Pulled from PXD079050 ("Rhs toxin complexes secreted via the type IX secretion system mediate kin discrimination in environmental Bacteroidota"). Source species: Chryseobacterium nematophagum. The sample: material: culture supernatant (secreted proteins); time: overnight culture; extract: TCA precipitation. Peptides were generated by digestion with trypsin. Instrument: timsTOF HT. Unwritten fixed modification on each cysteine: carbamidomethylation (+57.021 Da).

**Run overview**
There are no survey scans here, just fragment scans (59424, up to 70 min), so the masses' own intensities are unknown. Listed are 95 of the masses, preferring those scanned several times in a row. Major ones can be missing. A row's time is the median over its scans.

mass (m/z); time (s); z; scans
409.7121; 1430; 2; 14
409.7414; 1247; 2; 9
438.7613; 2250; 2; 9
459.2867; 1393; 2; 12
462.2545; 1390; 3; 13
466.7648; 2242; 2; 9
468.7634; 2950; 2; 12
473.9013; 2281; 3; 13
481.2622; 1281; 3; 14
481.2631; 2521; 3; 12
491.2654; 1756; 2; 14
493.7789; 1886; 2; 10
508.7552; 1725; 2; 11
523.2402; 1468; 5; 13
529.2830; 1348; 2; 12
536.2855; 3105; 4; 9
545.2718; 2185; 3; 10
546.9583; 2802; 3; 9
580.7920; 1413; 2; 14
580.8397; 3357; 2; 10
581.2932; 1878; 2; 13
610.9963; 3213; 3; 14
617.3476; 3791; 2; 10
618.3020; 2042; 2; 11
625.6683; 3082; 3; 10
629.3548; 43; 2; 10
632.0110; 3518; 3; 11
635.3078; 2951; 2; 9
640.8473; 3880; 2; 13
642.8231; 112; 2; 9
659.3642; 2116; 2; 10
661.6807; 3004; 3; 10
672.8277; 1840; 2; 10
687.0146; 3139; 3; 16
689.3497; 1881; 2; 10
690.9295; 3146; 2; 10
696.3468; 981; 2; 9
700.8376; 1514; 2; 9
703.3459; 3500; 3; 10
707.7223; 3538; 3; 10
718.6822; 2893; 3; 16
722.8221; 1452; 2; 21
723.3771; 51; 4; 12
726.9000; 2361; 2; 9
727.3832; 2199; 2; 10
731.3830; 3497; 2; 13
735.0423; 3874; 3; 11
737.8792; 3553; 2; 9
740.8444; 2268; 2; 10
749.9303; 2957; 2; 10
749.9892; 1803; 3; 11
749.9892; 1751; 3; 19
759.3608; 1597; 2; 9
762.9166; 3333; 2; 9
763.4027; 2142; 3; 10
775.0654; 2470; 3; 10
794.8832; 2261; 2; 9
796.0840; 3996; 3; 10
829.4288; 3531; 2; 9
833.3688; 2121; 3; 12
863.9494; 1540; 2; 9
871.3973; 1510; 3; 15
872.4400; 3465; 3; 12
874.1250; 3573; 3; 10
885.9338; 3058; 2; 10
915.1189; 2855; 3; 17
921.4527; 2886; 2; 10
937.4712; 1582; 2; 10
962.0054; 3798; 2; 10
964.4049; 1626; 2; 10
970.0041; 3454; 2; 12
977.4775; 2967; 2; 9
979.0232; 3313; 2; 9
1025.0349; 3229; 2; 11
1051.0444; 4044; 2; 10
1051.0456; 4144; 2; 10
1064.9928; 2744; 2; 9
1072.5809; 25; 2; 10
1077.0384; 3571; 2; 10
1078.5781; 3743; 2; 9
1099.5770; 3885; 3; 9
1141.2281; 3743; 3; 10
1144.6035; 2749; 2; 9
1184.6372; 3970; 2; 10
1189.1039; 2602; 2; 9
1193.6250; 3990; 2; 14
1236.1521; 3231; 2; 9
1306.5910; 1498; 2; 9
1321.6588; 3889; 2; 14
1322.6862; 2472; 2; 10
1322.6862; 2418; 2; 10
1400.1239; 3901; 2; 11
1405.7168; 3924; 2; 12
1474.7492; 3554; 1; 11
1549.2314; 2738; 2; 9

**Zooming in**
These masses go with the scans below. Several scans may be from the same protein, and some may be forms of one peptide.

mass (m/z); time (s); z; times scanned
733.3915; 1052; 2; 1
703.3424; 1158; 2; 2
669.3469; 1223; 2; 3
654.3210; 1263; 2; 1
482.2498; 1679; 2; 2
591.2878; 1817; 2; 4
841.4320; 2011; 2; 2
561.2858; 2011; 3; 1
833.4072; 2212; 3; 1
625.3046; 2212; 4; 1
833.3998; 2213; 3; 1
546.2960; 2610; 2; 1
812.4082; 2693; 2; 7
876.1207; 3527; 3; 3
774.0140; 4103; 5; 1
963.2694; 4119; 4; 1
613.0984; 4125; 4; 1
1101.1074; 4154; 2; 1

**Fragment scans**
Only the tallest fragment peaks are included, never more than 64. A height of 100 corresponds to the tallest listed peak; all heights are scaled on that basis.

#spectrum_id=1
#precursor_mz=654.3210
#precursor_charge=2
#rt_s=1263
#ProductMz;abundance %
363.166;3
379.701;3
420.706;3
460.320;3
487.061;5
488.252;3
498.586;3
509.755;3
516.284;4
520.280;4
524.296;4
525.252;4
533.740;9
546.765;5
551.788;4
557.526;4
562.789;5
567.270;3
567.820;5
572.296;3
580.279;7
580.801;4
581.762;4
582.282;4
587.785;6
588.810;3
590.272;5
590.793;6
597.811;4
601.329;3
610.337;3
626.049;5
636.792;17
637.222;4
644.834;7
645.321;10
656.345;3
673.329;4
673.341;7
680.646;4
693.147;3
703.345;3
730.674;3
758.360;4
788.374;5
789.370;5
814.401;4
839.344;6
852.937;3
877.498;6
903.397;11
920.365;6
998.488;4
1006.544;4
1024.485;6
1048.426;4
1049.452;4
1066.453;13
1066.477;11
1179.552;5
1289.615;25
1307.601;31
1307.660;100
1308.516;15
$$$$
Best candidate: KIYDDFNQHK (confidence 99%)
From: PglZ domain-containing protein (D1632_06725, A0A3M7LCT1)
Fragment assignments: y5 673.341 | y6 788.374 | y7 903.397 | y8 1066.453 | y8^2+ 533.740 | y9 1179.552 | y9^2+ 590.272 | b4 520.280 | b8 1024.485 | y8-17 1049.452 | y9-17^2+ 581.762 | parent-18^2+ 645.321

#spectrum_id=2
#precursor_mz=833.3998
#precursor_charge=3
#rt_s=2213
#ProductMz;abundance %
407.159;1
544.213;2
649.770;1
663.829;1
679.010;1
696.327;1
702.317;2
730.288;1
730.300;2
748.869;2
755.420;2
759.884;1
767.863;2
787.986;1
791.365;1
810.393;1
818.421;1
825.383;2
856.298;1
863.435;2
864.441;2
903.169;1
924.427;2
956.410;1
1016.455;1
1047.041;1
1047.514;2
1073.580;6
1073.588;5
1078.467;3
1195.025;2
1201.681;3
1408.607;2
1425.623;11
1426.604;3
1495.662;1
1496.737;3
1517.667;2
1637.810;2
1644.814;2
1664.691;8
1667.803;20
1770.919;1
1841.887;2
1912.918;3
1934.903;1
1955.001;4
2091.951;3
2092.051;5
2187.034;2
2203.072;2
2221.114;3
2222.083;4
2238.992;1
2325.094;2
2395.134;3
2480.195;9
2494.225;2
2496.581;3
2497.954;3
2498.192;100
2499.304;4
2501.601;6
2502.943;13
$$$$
Best candidate: NYEHWLHDSDKPIMSHTLFK (confidence 90%)
From: PglZ domain-containing protein (D1632_06725, A0A3M7LCT1)
Fragment assignments: y7 863.435 | y9 1073.580 | y10 1201.681 | y13^2+ 759.884 | y16 1955.001 | y17 2092.051 | y18 2221.114 | b3 407.159 | b4 544.213 | b5 730.300 | b11 1425.623 | b17 2091.951 | y14-18 1637.810 | y18-18 2203.072 | b6-18 825.383 | b11-17 1408.607 | b18-18 2187.034 | parent 2498.192

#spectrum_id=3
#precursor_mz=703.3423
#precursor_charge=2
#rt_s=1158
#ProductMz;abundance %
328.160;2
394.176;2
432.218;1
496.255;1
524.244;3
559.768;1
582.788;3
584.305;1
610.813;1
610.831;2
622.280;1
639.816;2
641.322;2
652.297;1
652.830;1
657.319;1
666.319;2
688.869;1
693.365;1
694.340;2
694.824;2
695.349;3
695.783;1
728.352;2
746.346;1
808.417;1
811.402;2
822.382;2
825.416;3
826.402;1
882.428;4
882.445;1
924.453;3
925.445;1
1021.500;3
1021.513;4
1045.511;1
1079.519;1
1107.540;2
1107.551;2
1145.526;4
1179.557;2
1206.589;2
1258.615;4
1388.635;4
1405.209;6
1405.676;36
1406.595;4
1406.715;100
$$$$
Best candidate: unknown

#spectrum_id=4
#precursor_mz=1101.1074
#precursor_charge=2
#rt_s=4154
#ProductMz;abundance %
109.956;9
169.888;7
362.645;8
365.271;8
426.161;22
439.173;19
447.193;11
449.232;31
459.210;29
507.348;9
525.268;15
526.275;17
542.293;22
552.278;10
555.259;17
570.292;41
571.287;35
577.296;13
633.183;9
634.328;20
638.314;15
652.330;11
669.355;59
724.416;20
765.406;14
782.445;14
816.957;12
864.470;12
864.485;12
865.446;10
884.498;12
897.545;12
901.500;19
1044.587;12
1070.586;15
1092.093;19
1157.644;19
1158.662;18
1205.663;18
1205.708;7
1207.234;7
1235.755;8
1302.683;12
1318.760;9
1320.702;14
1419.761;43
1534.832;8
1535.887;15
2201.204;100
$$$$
Best candidate: NNDLLVIVYNFIDILSHAK (confidence 90%)
From: PglZ domain-containing protein (D1632_06725, A0A3M7LCT1)
Fragment assignments: y10 1157.644 | y11 1320.702 | y12 1419.761 | b5 570.292 | b6 669.355 | b7 782.445 | b9 1044.587 | y11-18 1302.683 | b5-18 552.278 | b6-17 652.330 | b7-17 765.406 | b8-17 864.485 | a5 542.293 | parent-18^2+ 1092.093 | parent 2201.204

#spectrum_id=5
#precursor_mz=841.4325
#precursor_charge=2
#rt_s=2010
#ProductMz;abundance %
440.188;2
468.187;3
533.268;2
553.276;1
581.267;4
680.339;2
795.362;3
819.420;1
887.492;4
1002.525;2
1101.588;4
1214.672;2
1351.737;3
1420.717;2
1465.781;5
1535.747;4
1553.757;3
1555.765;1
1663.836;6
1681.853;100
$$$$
Best candidate: TDNHIVDQLIRDDK (confidence 99%)
From: PglZ domain-containing protein (D1632_06725, A0A3M7LCT1)
Fragment assignments: y4 533.268 | y7 887.492 | y8 1002.525 | y9 1101.588 | y10 1214.672 | y11 1351.737 | y12 1465.781 | b4 468.187 | b5 581.267 | b6 680.339 | b7 795.362 | b12 1420.717 | b13 1535.747 | a4 440.188 | a5 553.276 | parent 1681.853

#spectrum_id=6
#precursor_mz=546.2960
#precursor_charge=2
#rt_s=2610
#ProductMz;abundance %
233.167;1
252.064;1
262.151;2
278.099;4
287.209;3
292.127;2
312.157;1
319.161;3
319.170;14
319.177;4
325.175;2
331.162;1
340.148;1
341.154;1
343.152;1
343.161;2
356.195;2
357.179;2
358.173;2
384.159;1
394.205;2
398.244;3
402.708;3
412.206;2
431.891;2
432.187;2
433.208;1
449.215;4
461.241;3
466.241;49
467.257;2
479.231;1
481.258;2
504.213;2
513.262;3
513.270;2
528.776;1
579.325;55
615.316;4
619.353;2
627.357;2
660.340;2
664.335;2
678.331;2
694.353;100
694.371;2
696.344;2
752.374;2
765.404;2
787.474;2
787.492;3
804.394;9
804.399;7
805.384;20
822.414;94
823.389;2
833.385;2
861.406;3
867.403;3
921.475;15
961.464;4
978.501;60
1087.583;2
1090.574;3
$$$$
Best candidate: no peptide assigned

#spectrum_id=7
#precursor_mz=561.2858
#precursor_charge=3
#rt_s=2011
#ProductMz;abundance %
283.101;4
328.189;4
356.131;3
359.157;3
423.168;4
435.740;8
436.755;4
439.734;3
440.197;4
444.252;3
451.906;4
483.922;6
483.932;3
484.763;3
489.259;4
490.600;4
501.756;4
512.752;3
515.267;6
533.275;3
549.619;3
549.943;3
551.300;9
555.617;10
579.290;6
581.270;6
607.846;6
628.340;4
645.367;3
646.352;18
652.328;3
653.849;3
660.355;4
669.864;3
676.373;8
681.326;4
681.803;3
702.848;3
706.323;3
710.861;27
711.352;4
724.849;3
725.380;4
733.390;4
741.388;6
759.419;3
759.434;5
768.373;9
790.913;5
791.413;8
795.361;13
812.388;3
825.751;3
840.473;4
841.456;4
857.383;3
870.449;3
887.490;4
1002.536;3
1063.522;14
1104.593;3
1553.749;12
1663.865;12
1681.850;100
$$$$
Same neutral mass as scan 5, in a different charge state and at about the same time. Shared peaks include that scan's b5, b7, y4, y7 and y8.
Best candidate: TDNHIVDQLIRDDK (confidence 99%)
From: PglZ domain-containing protein (D1632_06725, A0A3M7LCT1)
Fragment assignments: y4 533.275 | y5 646.352 | y6 759.434 | y7 887.490 | y7^2+ 444.252 | y8 1002.536 | y8^2+ 501.756 | y9^2+ 551.300 | y10^2+ 607.846 | y11^2+ 676.373 | y12^2+ 733.390 | y13^2+ 790.913 | b5 581.270 | b7 795.361 | b12^2+ 710.861 | b13^2+ 768.373 | y3-18 359.157 | y4-18 515.267 | y5-18 628.340 | y7-17^2+ 435.740 | parent-17^3+ 555.617 | parent 1681.850 | int IVD 328.189 | y13^2+ isotope 791.413

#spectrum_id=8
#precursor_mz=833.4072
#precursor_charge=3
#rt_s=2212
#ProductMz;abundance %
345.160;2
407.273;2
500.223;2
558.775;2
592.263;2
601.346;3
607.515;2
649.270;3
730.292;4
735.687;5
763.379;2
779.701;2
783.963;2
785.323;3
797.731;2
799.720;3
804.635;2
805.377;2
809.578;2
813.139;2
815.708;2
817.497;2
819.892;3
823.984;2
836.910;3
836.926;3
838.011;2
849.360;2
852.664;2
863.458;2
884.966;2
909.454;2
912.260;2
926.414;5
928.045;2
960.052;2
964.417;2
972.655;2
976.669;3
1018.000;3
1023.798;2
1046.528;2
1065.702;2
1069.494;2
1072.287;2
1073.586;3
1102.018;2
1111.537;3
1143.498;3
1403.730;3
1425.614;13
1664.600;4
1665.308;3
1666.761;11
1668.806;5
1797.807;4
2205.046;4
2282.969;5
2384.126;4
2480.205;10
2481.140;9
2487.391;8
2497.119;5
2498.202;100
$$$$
Same precursor as scan 2 and at about the same time. The peaks in common include that scan's b5, b11 and y9.
Best candidate: NYEHWLHDSDKPIMSHTLFK (confidence 90%)
From: PglZ domain-containing protein (D1632_06725, A0A3M7LCT1)
Fragment assignments: y3 407.273 | y7 863.458 | y9 1073.586 | y10^2+ 601.346 | y12 1403.730 | y15^2+ 884.966 | y17^2+ 1046.528 | y19 2384.126 | b5 730.292 | b10^2+ 649.270 | b11 1425.614 | b18 2205.046 | y14-17^2+ 819.892 | parent 2498.202

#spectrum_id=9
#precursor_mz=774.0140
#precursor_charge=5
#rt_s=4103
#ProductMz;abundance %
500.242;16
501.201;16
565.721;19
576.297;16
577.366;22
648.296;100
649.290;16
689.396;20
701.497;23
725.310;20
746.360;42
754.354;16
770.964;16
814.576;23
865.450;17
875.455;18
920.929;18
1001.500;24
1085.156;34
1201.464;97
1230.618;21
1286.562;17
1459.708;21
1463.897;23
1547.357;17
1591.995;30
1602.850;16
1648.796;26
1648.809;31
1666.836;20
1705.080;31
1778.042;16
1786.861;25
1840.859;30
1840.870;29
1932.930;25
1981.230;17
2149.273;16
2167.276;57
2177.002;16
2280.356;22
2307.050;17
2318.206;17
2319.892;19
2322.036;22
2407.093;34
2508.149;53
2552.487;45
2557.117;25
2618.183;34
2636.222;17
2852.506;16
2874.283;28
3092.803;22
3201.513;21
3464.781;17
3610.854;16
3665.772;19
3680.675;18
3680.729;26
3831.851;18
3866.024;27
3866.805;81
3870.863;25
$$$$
Best candidate: SEEEHIM(ox)EEAIGSQIADYILKPVNPNQILLSLKK (confidence 90%)
From: PglZ domain-containing protein (D1632_06725, A0A3M7LCT1)
Fragment assignments: y6 701.497 | y7 814.576 | y10^2+ 577.366 | y13 1463.897 | y14 1591.995 | y15 1705.080 | y17 1981.230 | y19 2167.276 | y20 2280.356 | y23 2552.487 | b6 725.310 | b8^2+ 501.201 | b9^2+ 565.721 | b10 1201.464 | y19-18 2149.273 | parent 3866.024

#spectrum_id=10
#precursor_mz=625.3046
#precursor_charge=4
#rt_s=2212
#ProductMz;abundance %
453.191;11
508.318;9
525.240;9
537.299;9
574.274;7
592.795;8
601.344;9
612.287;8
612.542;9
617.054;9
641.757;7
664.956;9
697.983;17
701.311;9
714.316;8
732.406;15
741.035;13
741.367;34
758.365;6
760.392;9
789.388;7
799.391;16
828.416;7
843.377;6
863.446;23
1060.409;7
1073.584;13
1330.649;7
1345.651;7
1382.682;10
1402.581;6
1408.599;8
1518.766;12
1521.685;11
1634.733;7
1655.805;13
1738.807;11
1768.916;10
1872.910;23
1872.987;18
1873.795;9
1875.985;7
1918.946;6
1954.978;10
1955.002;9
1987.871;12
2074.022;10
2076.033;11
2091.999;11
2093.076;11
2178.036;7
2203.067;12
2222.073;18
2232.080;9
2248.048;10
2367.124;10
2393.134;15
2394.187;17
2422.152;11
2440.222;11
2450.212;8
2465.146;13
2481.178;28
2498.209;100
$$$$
Same neutral mass as scan 8, in a different charge state and at about the same time. Shared peaks include scan 8's y7, y9 and y10^2+.
Best candidate: NYEHWLHDSDKPIMSHTLFK (confidence 99%)
From: PglZ domain-containing protein (D1632_06725, A0A3M7LCT1)
Fragment assignments: y4 508.318 | y6 732.406 | y7 863.446 | y9 1073.584 | y9^2+ 537.299 | y10^2+ 601.344 | y13 1518.766 | y14^2+ 828.416 | y15 1768.916 | y16 1954.978 | y18^3+ 741.035 | b6 843.377 | b17^3+ 697.983 | y17-18 2074.022 | y18-18 2203.067 | y19-17 2367.124 | b11-17 1408.599 | parent 2498.209 | int EHW 453.191

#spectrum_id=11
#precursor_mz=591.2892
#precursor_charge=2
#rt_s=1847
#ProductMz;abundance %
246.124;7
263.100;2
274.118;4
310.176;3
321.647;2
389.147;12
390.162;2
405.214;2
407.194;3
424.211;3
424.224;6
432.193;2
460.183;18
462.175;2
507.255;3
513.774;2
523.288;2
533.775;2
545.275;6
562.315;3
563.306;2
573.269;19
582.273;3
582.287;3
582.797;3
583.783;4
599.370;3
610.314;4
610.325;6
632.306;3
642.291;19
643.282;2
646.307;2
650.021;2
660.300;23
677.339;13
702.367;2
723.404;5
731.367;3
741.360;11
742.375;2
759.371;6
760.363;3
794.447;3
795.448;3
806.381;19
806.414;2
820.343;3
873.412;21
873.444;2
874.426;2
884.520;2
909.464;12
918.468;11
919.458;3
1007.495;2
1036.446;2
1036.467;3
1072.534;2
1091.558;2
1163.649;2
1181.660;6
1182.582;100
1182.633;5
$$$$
Best candidate: DFLEDQMKR (confidence 90%)
From: PglZ domain-containing protein (D1632_06725, A0A3M7LCT1)
Fragment assignments: y4 562.315 | y5 677.339 | y6 806.381 | y7 919.458 | y8^2+ 533.775 | b2 263.100 | parent-18^2+ 582.273

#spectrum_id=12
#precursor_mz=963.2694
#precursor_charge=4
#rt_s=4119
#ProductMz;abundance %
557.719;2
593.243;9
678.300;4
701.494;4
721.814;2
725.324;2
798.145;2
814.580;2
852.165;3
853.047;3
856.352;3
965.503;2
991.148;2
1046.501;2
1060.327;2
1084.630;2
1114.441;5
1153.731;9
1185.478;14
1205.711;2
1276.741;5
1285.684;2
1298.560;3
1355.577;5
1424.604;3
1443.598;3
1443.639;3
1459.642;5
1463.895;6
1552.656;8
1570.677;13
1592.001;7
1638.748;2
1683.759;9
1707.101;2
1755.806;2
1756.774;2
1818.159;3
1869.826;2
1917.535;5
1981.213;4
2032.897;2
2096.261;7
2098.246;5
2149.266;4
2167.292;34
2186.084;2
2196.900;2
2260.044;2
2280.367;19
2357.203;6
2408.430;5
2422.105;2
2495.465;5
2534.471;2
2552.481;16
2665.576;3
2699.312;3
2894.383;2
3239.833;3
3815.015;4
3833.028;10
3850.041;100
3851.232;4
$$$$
Compared with scan 9, the neutral mass is about 15.99 Da lighter. Recurring here: that scan's y6, y7, y13, y14, y17, y19, y20 and y23. Shifted by that mass, divided by the ion's charge: that scan's b9^2+ to 557.719, b10 to 1185.478.
Best candidate: SEEEHIMEEAIGSQIADYILKPVNPNQILLSLKK (confidence 99%)
From: PglZ domain-containing protein (D1632_06725, A0A3M7LCT1)
Fragment assignments: y6 701.494 | y7 814.580 | y10 1153.731 | y13 1463.895 | y14 1592.001 | y15^2+ 853.047 | y16 1818.159 | y17 1981.213 | y18 2096.261 | y19 2167.292 | y20 2280.367 | y21 2408.430 | y22 2495.465 | y23 2552.481 | y23^2+ 1276.741 | y24 2665.576 | b6 725.324 | b7 856.352 | b9 1114.441 | b9^2+ 557.719 | b10 1185.478 | b10^2+ 593.243 | b11 1298.560 | b12 1355.577 | b12^2+ 678.300 | b13^2+ 721.814 | b14 1570.677 | b15 1683.759 | b17 1869.826 | b18 2032.897 | y19-18 2149.266 | y23-18 2534.471 | b13-18 1424.604 | b14-18 1552.656 | parent 3850.041

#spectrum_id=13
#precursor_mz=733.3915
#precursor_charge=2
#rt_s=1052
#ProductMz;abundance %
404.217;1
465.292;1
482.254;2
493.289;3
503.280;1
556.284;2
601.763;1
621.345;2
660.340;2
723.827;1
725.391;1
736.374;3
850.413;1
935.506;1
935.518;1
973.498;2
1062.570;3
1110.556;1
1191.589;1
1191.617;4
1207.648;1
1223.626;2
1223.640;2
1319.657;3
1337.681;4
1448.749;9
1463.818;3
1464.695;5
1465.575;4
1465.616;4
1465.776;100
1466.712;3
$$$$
Best candidate: KNLHQDNLVEQK (confidence 99%)
From: PglZ domain-containing protein (D1632_06725, A0A3M7LCT1)
Fragment assignments: y3 404.217 | y4 503.280 | y8 973.498 | y9 1110.556 | y10 1223.640 | y11 1337.681 | b4 493.289 | b5 621.345 | b6 736.374 | b7 850.413 | b8^2+ 482.254 | b9 1062.570 | b10 1191.617 | b11^2+ 660.340 | a4 465.292 | parent 1465.776

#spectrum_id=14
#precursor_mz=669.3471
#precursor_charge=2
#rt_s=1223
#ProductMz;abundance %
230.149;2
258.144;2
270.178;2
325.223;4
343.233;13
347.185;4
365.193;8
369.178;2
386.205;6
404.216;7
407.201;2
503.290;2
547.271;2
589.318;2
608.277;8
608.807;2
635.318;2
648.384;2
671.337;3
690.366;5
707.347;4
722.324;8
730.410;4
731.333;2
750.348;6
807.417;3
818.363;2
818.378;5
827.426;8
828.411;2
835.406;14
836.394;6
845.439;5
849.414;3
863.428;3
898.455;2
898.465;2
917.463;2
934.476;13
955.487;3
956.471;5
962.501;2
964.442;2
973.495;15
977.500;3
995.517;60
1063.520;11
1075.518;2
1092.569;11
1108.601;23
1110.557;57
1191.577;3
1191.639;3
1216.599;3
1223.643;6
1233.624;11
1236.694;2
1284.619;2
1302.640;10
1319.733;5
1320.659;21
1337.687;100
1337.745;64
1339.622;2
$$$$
Compared with scan 13, the neutral mass is about 128.09 Da lighter. The peaks in common include that scan's y3, y8, y9 and y10. Moved by the same mass: that scan's b4 to 365.193 (b3 here), b6 to 608.277 (b5 here), b7 to 722.324 (b6 here), b9 to 934.476 (b8 here), b10 to 1063.520 (b9 here).
Best candidate: NLHQDNLVEQK (confidence 99%)
From: PglZ domain-containing protein (D1632_06725, A0A3M7LCT1)
Fragment assignments: y3 404.216 | y6 730.410 | y7 845.439 | y8 973.495 | y9 1110.557 | y10 1223.643 | b3 365.193 | b5 608.277 | b6 722.324 | b7 835.406 | b8 934.476 | b9 1063.520 | b10 1191.577 | y2-17 258.144 | y3-18 386.205 | y7-18 827.426 | y7-17 828.411 | y8-18 955.487 | y8-17 956.471 | y9-17^2+ 547.271 | b3-18 347.185 | b7-17 818.378 | a7 807.417 | parent 1337.687

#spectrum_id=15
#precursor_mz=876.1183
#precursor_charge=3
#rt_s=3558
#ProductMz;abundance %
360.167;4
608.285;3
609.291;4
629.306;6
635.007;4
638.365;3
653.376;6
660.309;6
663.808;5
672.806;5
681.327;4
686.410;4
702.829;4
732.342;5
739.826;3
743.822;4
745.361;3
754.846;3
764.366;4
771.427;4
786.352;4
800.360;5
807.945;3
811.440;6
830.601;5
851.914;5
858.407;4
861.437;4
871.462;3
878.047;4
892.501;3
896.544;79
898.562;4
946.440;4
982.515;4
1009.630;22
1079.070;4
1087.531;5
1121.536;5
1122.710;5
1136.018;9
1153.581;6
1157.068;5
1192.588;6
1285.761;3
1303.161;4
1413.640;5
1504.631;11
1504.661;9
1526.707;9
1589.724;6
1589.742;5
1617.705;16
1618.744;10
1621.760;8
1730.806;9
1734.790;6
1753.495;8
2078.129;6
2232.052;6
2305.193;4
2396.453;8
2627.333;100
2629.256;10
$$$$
Best candidate: ETYQHGGISLEECIIPISILEPK (confidence 90%)
From: PglZ domain-containing protein (D1632_06725, A0A3M7LCT1)
Fragment assignments: y6 686.410 | y8 896.544 | y9 1009.630 | y10 1122.710 | b11^2+ 608.285 | b12^2+ 672.806 | b13 1504.631 | b14 1617.705 | b15 1730.806 | b12-18^2+ 663.808 | b13-18^2+ 743.822 | b14-18^2+ 800.360 | a14 1589.724

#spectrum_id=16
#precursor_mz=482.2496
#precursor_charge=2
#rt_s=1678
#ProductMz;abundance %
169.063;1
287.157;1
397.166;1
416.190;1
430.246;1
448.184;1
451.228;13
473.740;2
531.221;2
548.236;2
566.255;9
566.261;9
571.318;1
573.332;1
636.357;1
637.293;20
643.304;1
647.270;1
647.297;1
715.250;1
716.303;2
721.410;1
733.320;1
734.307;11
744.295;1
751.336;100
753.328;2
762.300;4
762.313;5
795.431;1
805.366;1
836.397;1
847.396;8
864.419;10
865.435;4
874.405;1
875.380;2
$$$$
Best candidate: VLNADFER (confidence 99%)
From: PglZ domain-containing protein (D1632_06725, A0A3M7LCT1)
Fragment assignments: y3 451.228 | y4 566.255 | y5 637.293 | y6 751.336 | y7 864.419 | y6-18 733.320 | y6-17 734.307 | y7-17 847.396 | b6-17 643.304 | int NADF 448.184

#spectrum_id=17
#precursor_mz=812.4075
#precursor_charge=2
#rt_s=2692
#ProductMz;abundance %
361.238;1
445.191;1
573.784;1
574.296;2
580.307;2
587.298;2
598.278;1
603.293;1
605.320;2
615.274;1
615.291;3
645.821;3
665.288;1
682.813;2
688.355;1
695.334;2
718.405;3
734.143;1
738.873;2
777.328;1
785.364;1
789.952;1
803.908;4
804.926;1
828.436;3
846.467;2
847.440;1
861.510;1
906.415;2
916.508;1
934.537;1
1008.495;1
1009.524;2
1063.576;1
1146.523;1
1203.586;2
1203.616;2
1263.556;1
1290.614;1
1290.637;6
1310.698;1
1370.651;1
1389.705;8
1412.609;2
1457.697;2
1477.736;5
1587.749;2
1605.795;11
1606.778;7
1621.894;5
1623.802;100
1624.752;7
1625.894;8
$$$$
Best candidate: VTDNEFADLLQTQK at M+2 (confidence 45%); alternatively VTDN(deam)EFADLLQTQK at M+1 (confidence 15%)
A deamidated peptide is hard to tell from a heavier isotope of the unmodified one.
From: PglZ domain-containing protein (D1632_06725, A0A3M7LCT1), if the peptide is right
Fragment assignments for the first candidate: y8 916.508 | y9 1063.576 | b7 777.328 | y7-17 828.436 | b13-18 1457.697

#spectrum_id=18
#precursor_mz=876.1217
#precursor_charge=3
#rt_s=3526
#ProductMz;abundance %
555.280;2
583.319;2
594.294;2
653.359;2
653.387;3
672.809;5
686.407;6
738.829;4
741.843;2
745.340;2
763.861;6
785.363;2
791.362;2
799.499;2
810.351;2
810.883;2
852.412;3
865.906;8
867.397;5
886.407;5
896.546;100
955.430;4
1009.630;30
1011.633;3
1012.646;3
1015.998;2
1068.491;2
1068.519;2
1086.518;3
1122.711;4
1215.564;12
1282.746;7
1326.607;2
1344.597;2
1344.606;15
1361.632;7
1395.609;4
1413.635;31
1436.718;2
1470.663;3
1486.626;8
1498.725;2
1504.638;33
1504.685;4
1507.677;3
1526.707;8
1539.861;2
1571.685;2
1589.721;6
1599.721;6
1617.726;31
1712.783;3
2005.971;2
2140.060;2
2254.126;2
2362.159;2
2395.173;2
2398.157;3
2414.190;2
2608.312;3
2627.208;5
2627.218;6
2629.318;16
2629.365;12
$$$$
The same precursor as scan 15. Shared peaks include that scan's b12^2+, b13, b14, y6, y8, y9 and y10.
Best candidate: ETYQHGGISLEECIIPISILEPK (confidence 90%)
From: PglZ domain-containing protein (D1632_06725, A0A3M7LCT1)
Fragment assignments: y6 686.407 | y7 799.499 | y8 896.546 | y9 1009.630 | y10 1122.711 | y11 1282.746 | b8 886.407 | b10 1086.518 | b11 1215.564 | b12 1344.606 | b12^2+ 672.809 | b13 1504.638 | b14 1617.726 | b15^2+ 865.906 | b20 2254.126 | b9-18 955.430 | b10-18 1068.519 | b12-18 1326.607 | b13-18 1486.626 | b14-18 1599.721 | b15-18 1712.783 | a14 1589.721 | int PISILE 653.387

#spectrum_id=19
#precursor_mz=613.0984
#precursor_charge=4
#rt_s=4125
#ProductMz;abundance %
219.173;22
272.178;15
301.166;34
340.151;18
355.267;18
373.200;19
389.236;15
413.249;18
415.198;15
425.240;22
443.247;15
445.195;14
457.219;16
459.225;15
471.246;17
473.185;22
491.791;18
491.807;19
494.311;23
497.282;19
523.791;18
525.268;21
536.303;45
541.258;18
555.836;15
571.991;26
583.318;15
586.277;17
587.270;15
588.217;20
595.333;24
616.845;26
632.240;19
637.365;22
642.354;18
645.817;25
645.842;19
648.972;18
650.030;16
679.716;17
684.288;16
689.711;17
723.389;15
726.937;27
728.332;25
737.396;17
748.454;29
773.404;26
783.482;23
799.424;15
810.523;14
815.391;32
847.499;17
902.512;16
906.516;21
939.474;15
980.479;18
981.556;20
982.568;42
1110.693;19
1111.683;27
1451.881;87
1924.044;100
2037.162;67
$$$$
Best candidate: ILWIDDEIDLLKPHIVFLEK (confidence 90%)
From: PglZ domain-containing protein (D1632_06725, A0A3M7LCT1)
Fragment assignments: y3 389.236 | y4 536.303 | y6 748.454 | y8 982.568 | y8^2+ 491.791 | y9^2+ 555.836 | y12 1451.881 | y14^2+ 847.499 | y16 1924.044 | y17 2037.162 | y17^3+ 679.716 | b3 413.249 | int LLK 355.267 | int WID 415.198 | int EIDL 471.246 | int IDDE 473.185

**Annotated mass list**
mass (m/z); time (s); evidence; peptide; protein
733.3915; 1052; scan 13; KNLHQDNLVEQK; PglZ domain-containing protein (A0A3M7LCT1)
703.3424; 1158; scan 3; unknown; -
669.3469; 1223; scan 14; NLHQDNLVEQK; PglZ domain-containing protein (A0A3M7LCT1)
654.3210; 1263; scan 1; KIYDDFNQHK; PglZ domain-containing protein (A0A3M7LCT1)
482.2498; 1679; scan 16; VLNADFER; PglZ domain-containing protein (A0A3M7LCT1)
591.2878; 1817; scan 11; DFLEDQMKR; PglZ domain-containing protein (A0A3M7LCT1)
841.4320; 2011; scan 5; TDNHIVDQLIRDDK; PglZ domain-containing protein (A0A3M7LCT1)
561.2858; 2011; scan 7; TDNHIVDQLIRDDK; PglZ domain-containing protein (A0A3M7LCT1)
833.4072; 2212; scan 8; NYEHWLHDSDKPIMSHTLFK; PglZ domain-containing protein (A0A3M7LCT1)
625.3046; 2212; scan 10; NYEHWLHDSDKPIMSHTLFK; PglZ domain-containing protein (A0A3M7LCT1)
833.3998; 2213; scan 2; NYEHWLHDSDKPIMSHTLFK; PglZ domain-containing protein (A0A3M7LCT1)
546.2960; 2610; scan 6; unknown; -
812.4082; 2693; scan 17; VTDNEFADLLQTQK at M+2 (only a guess); PglZ domain-containing protein (A0A3M7LCT1), if the peptide is right
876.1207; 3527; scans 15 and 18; ETYQHGGISLEECIIPISILEPK; PglZ domain-containing protein (A0A3M7LCT1)
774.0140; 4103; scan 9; SEEEHIM(ox)EEAIGSQIADYILKPVNPNQILLSLKK; PglZ domain-containing protein (A0A3M7LCT1)
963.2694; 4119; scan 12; SEEEHIMEEAIGSQIADYILKPVNPNQILLSLKK; PglZ domain-containing protein (A0A3M7LCT1)
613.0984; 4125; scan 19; ILWIDDEIDLLKPHIVFLEK; PglZ domain-containing protein (A0A3M7LCT1)
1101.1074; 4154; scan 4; NNDLLVIVYNFIDILSHAK; PglZ domain-containing protein (A0A3M7LCT1)

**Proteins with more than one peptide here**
- Scans 1, 2, 4, 5, 7, 8, 9, 10, 11, 12, 13, 14, 15, 16, 18 and 19: 11 peptides of PglZ domain-containing protein (D1632_06725, A0A3M7LCT1). These scans cover residues 5-24, 83-127, 196-215, 306-314, 327-377 and 492-514 of its 514 residues. Scan 17 may belong here too.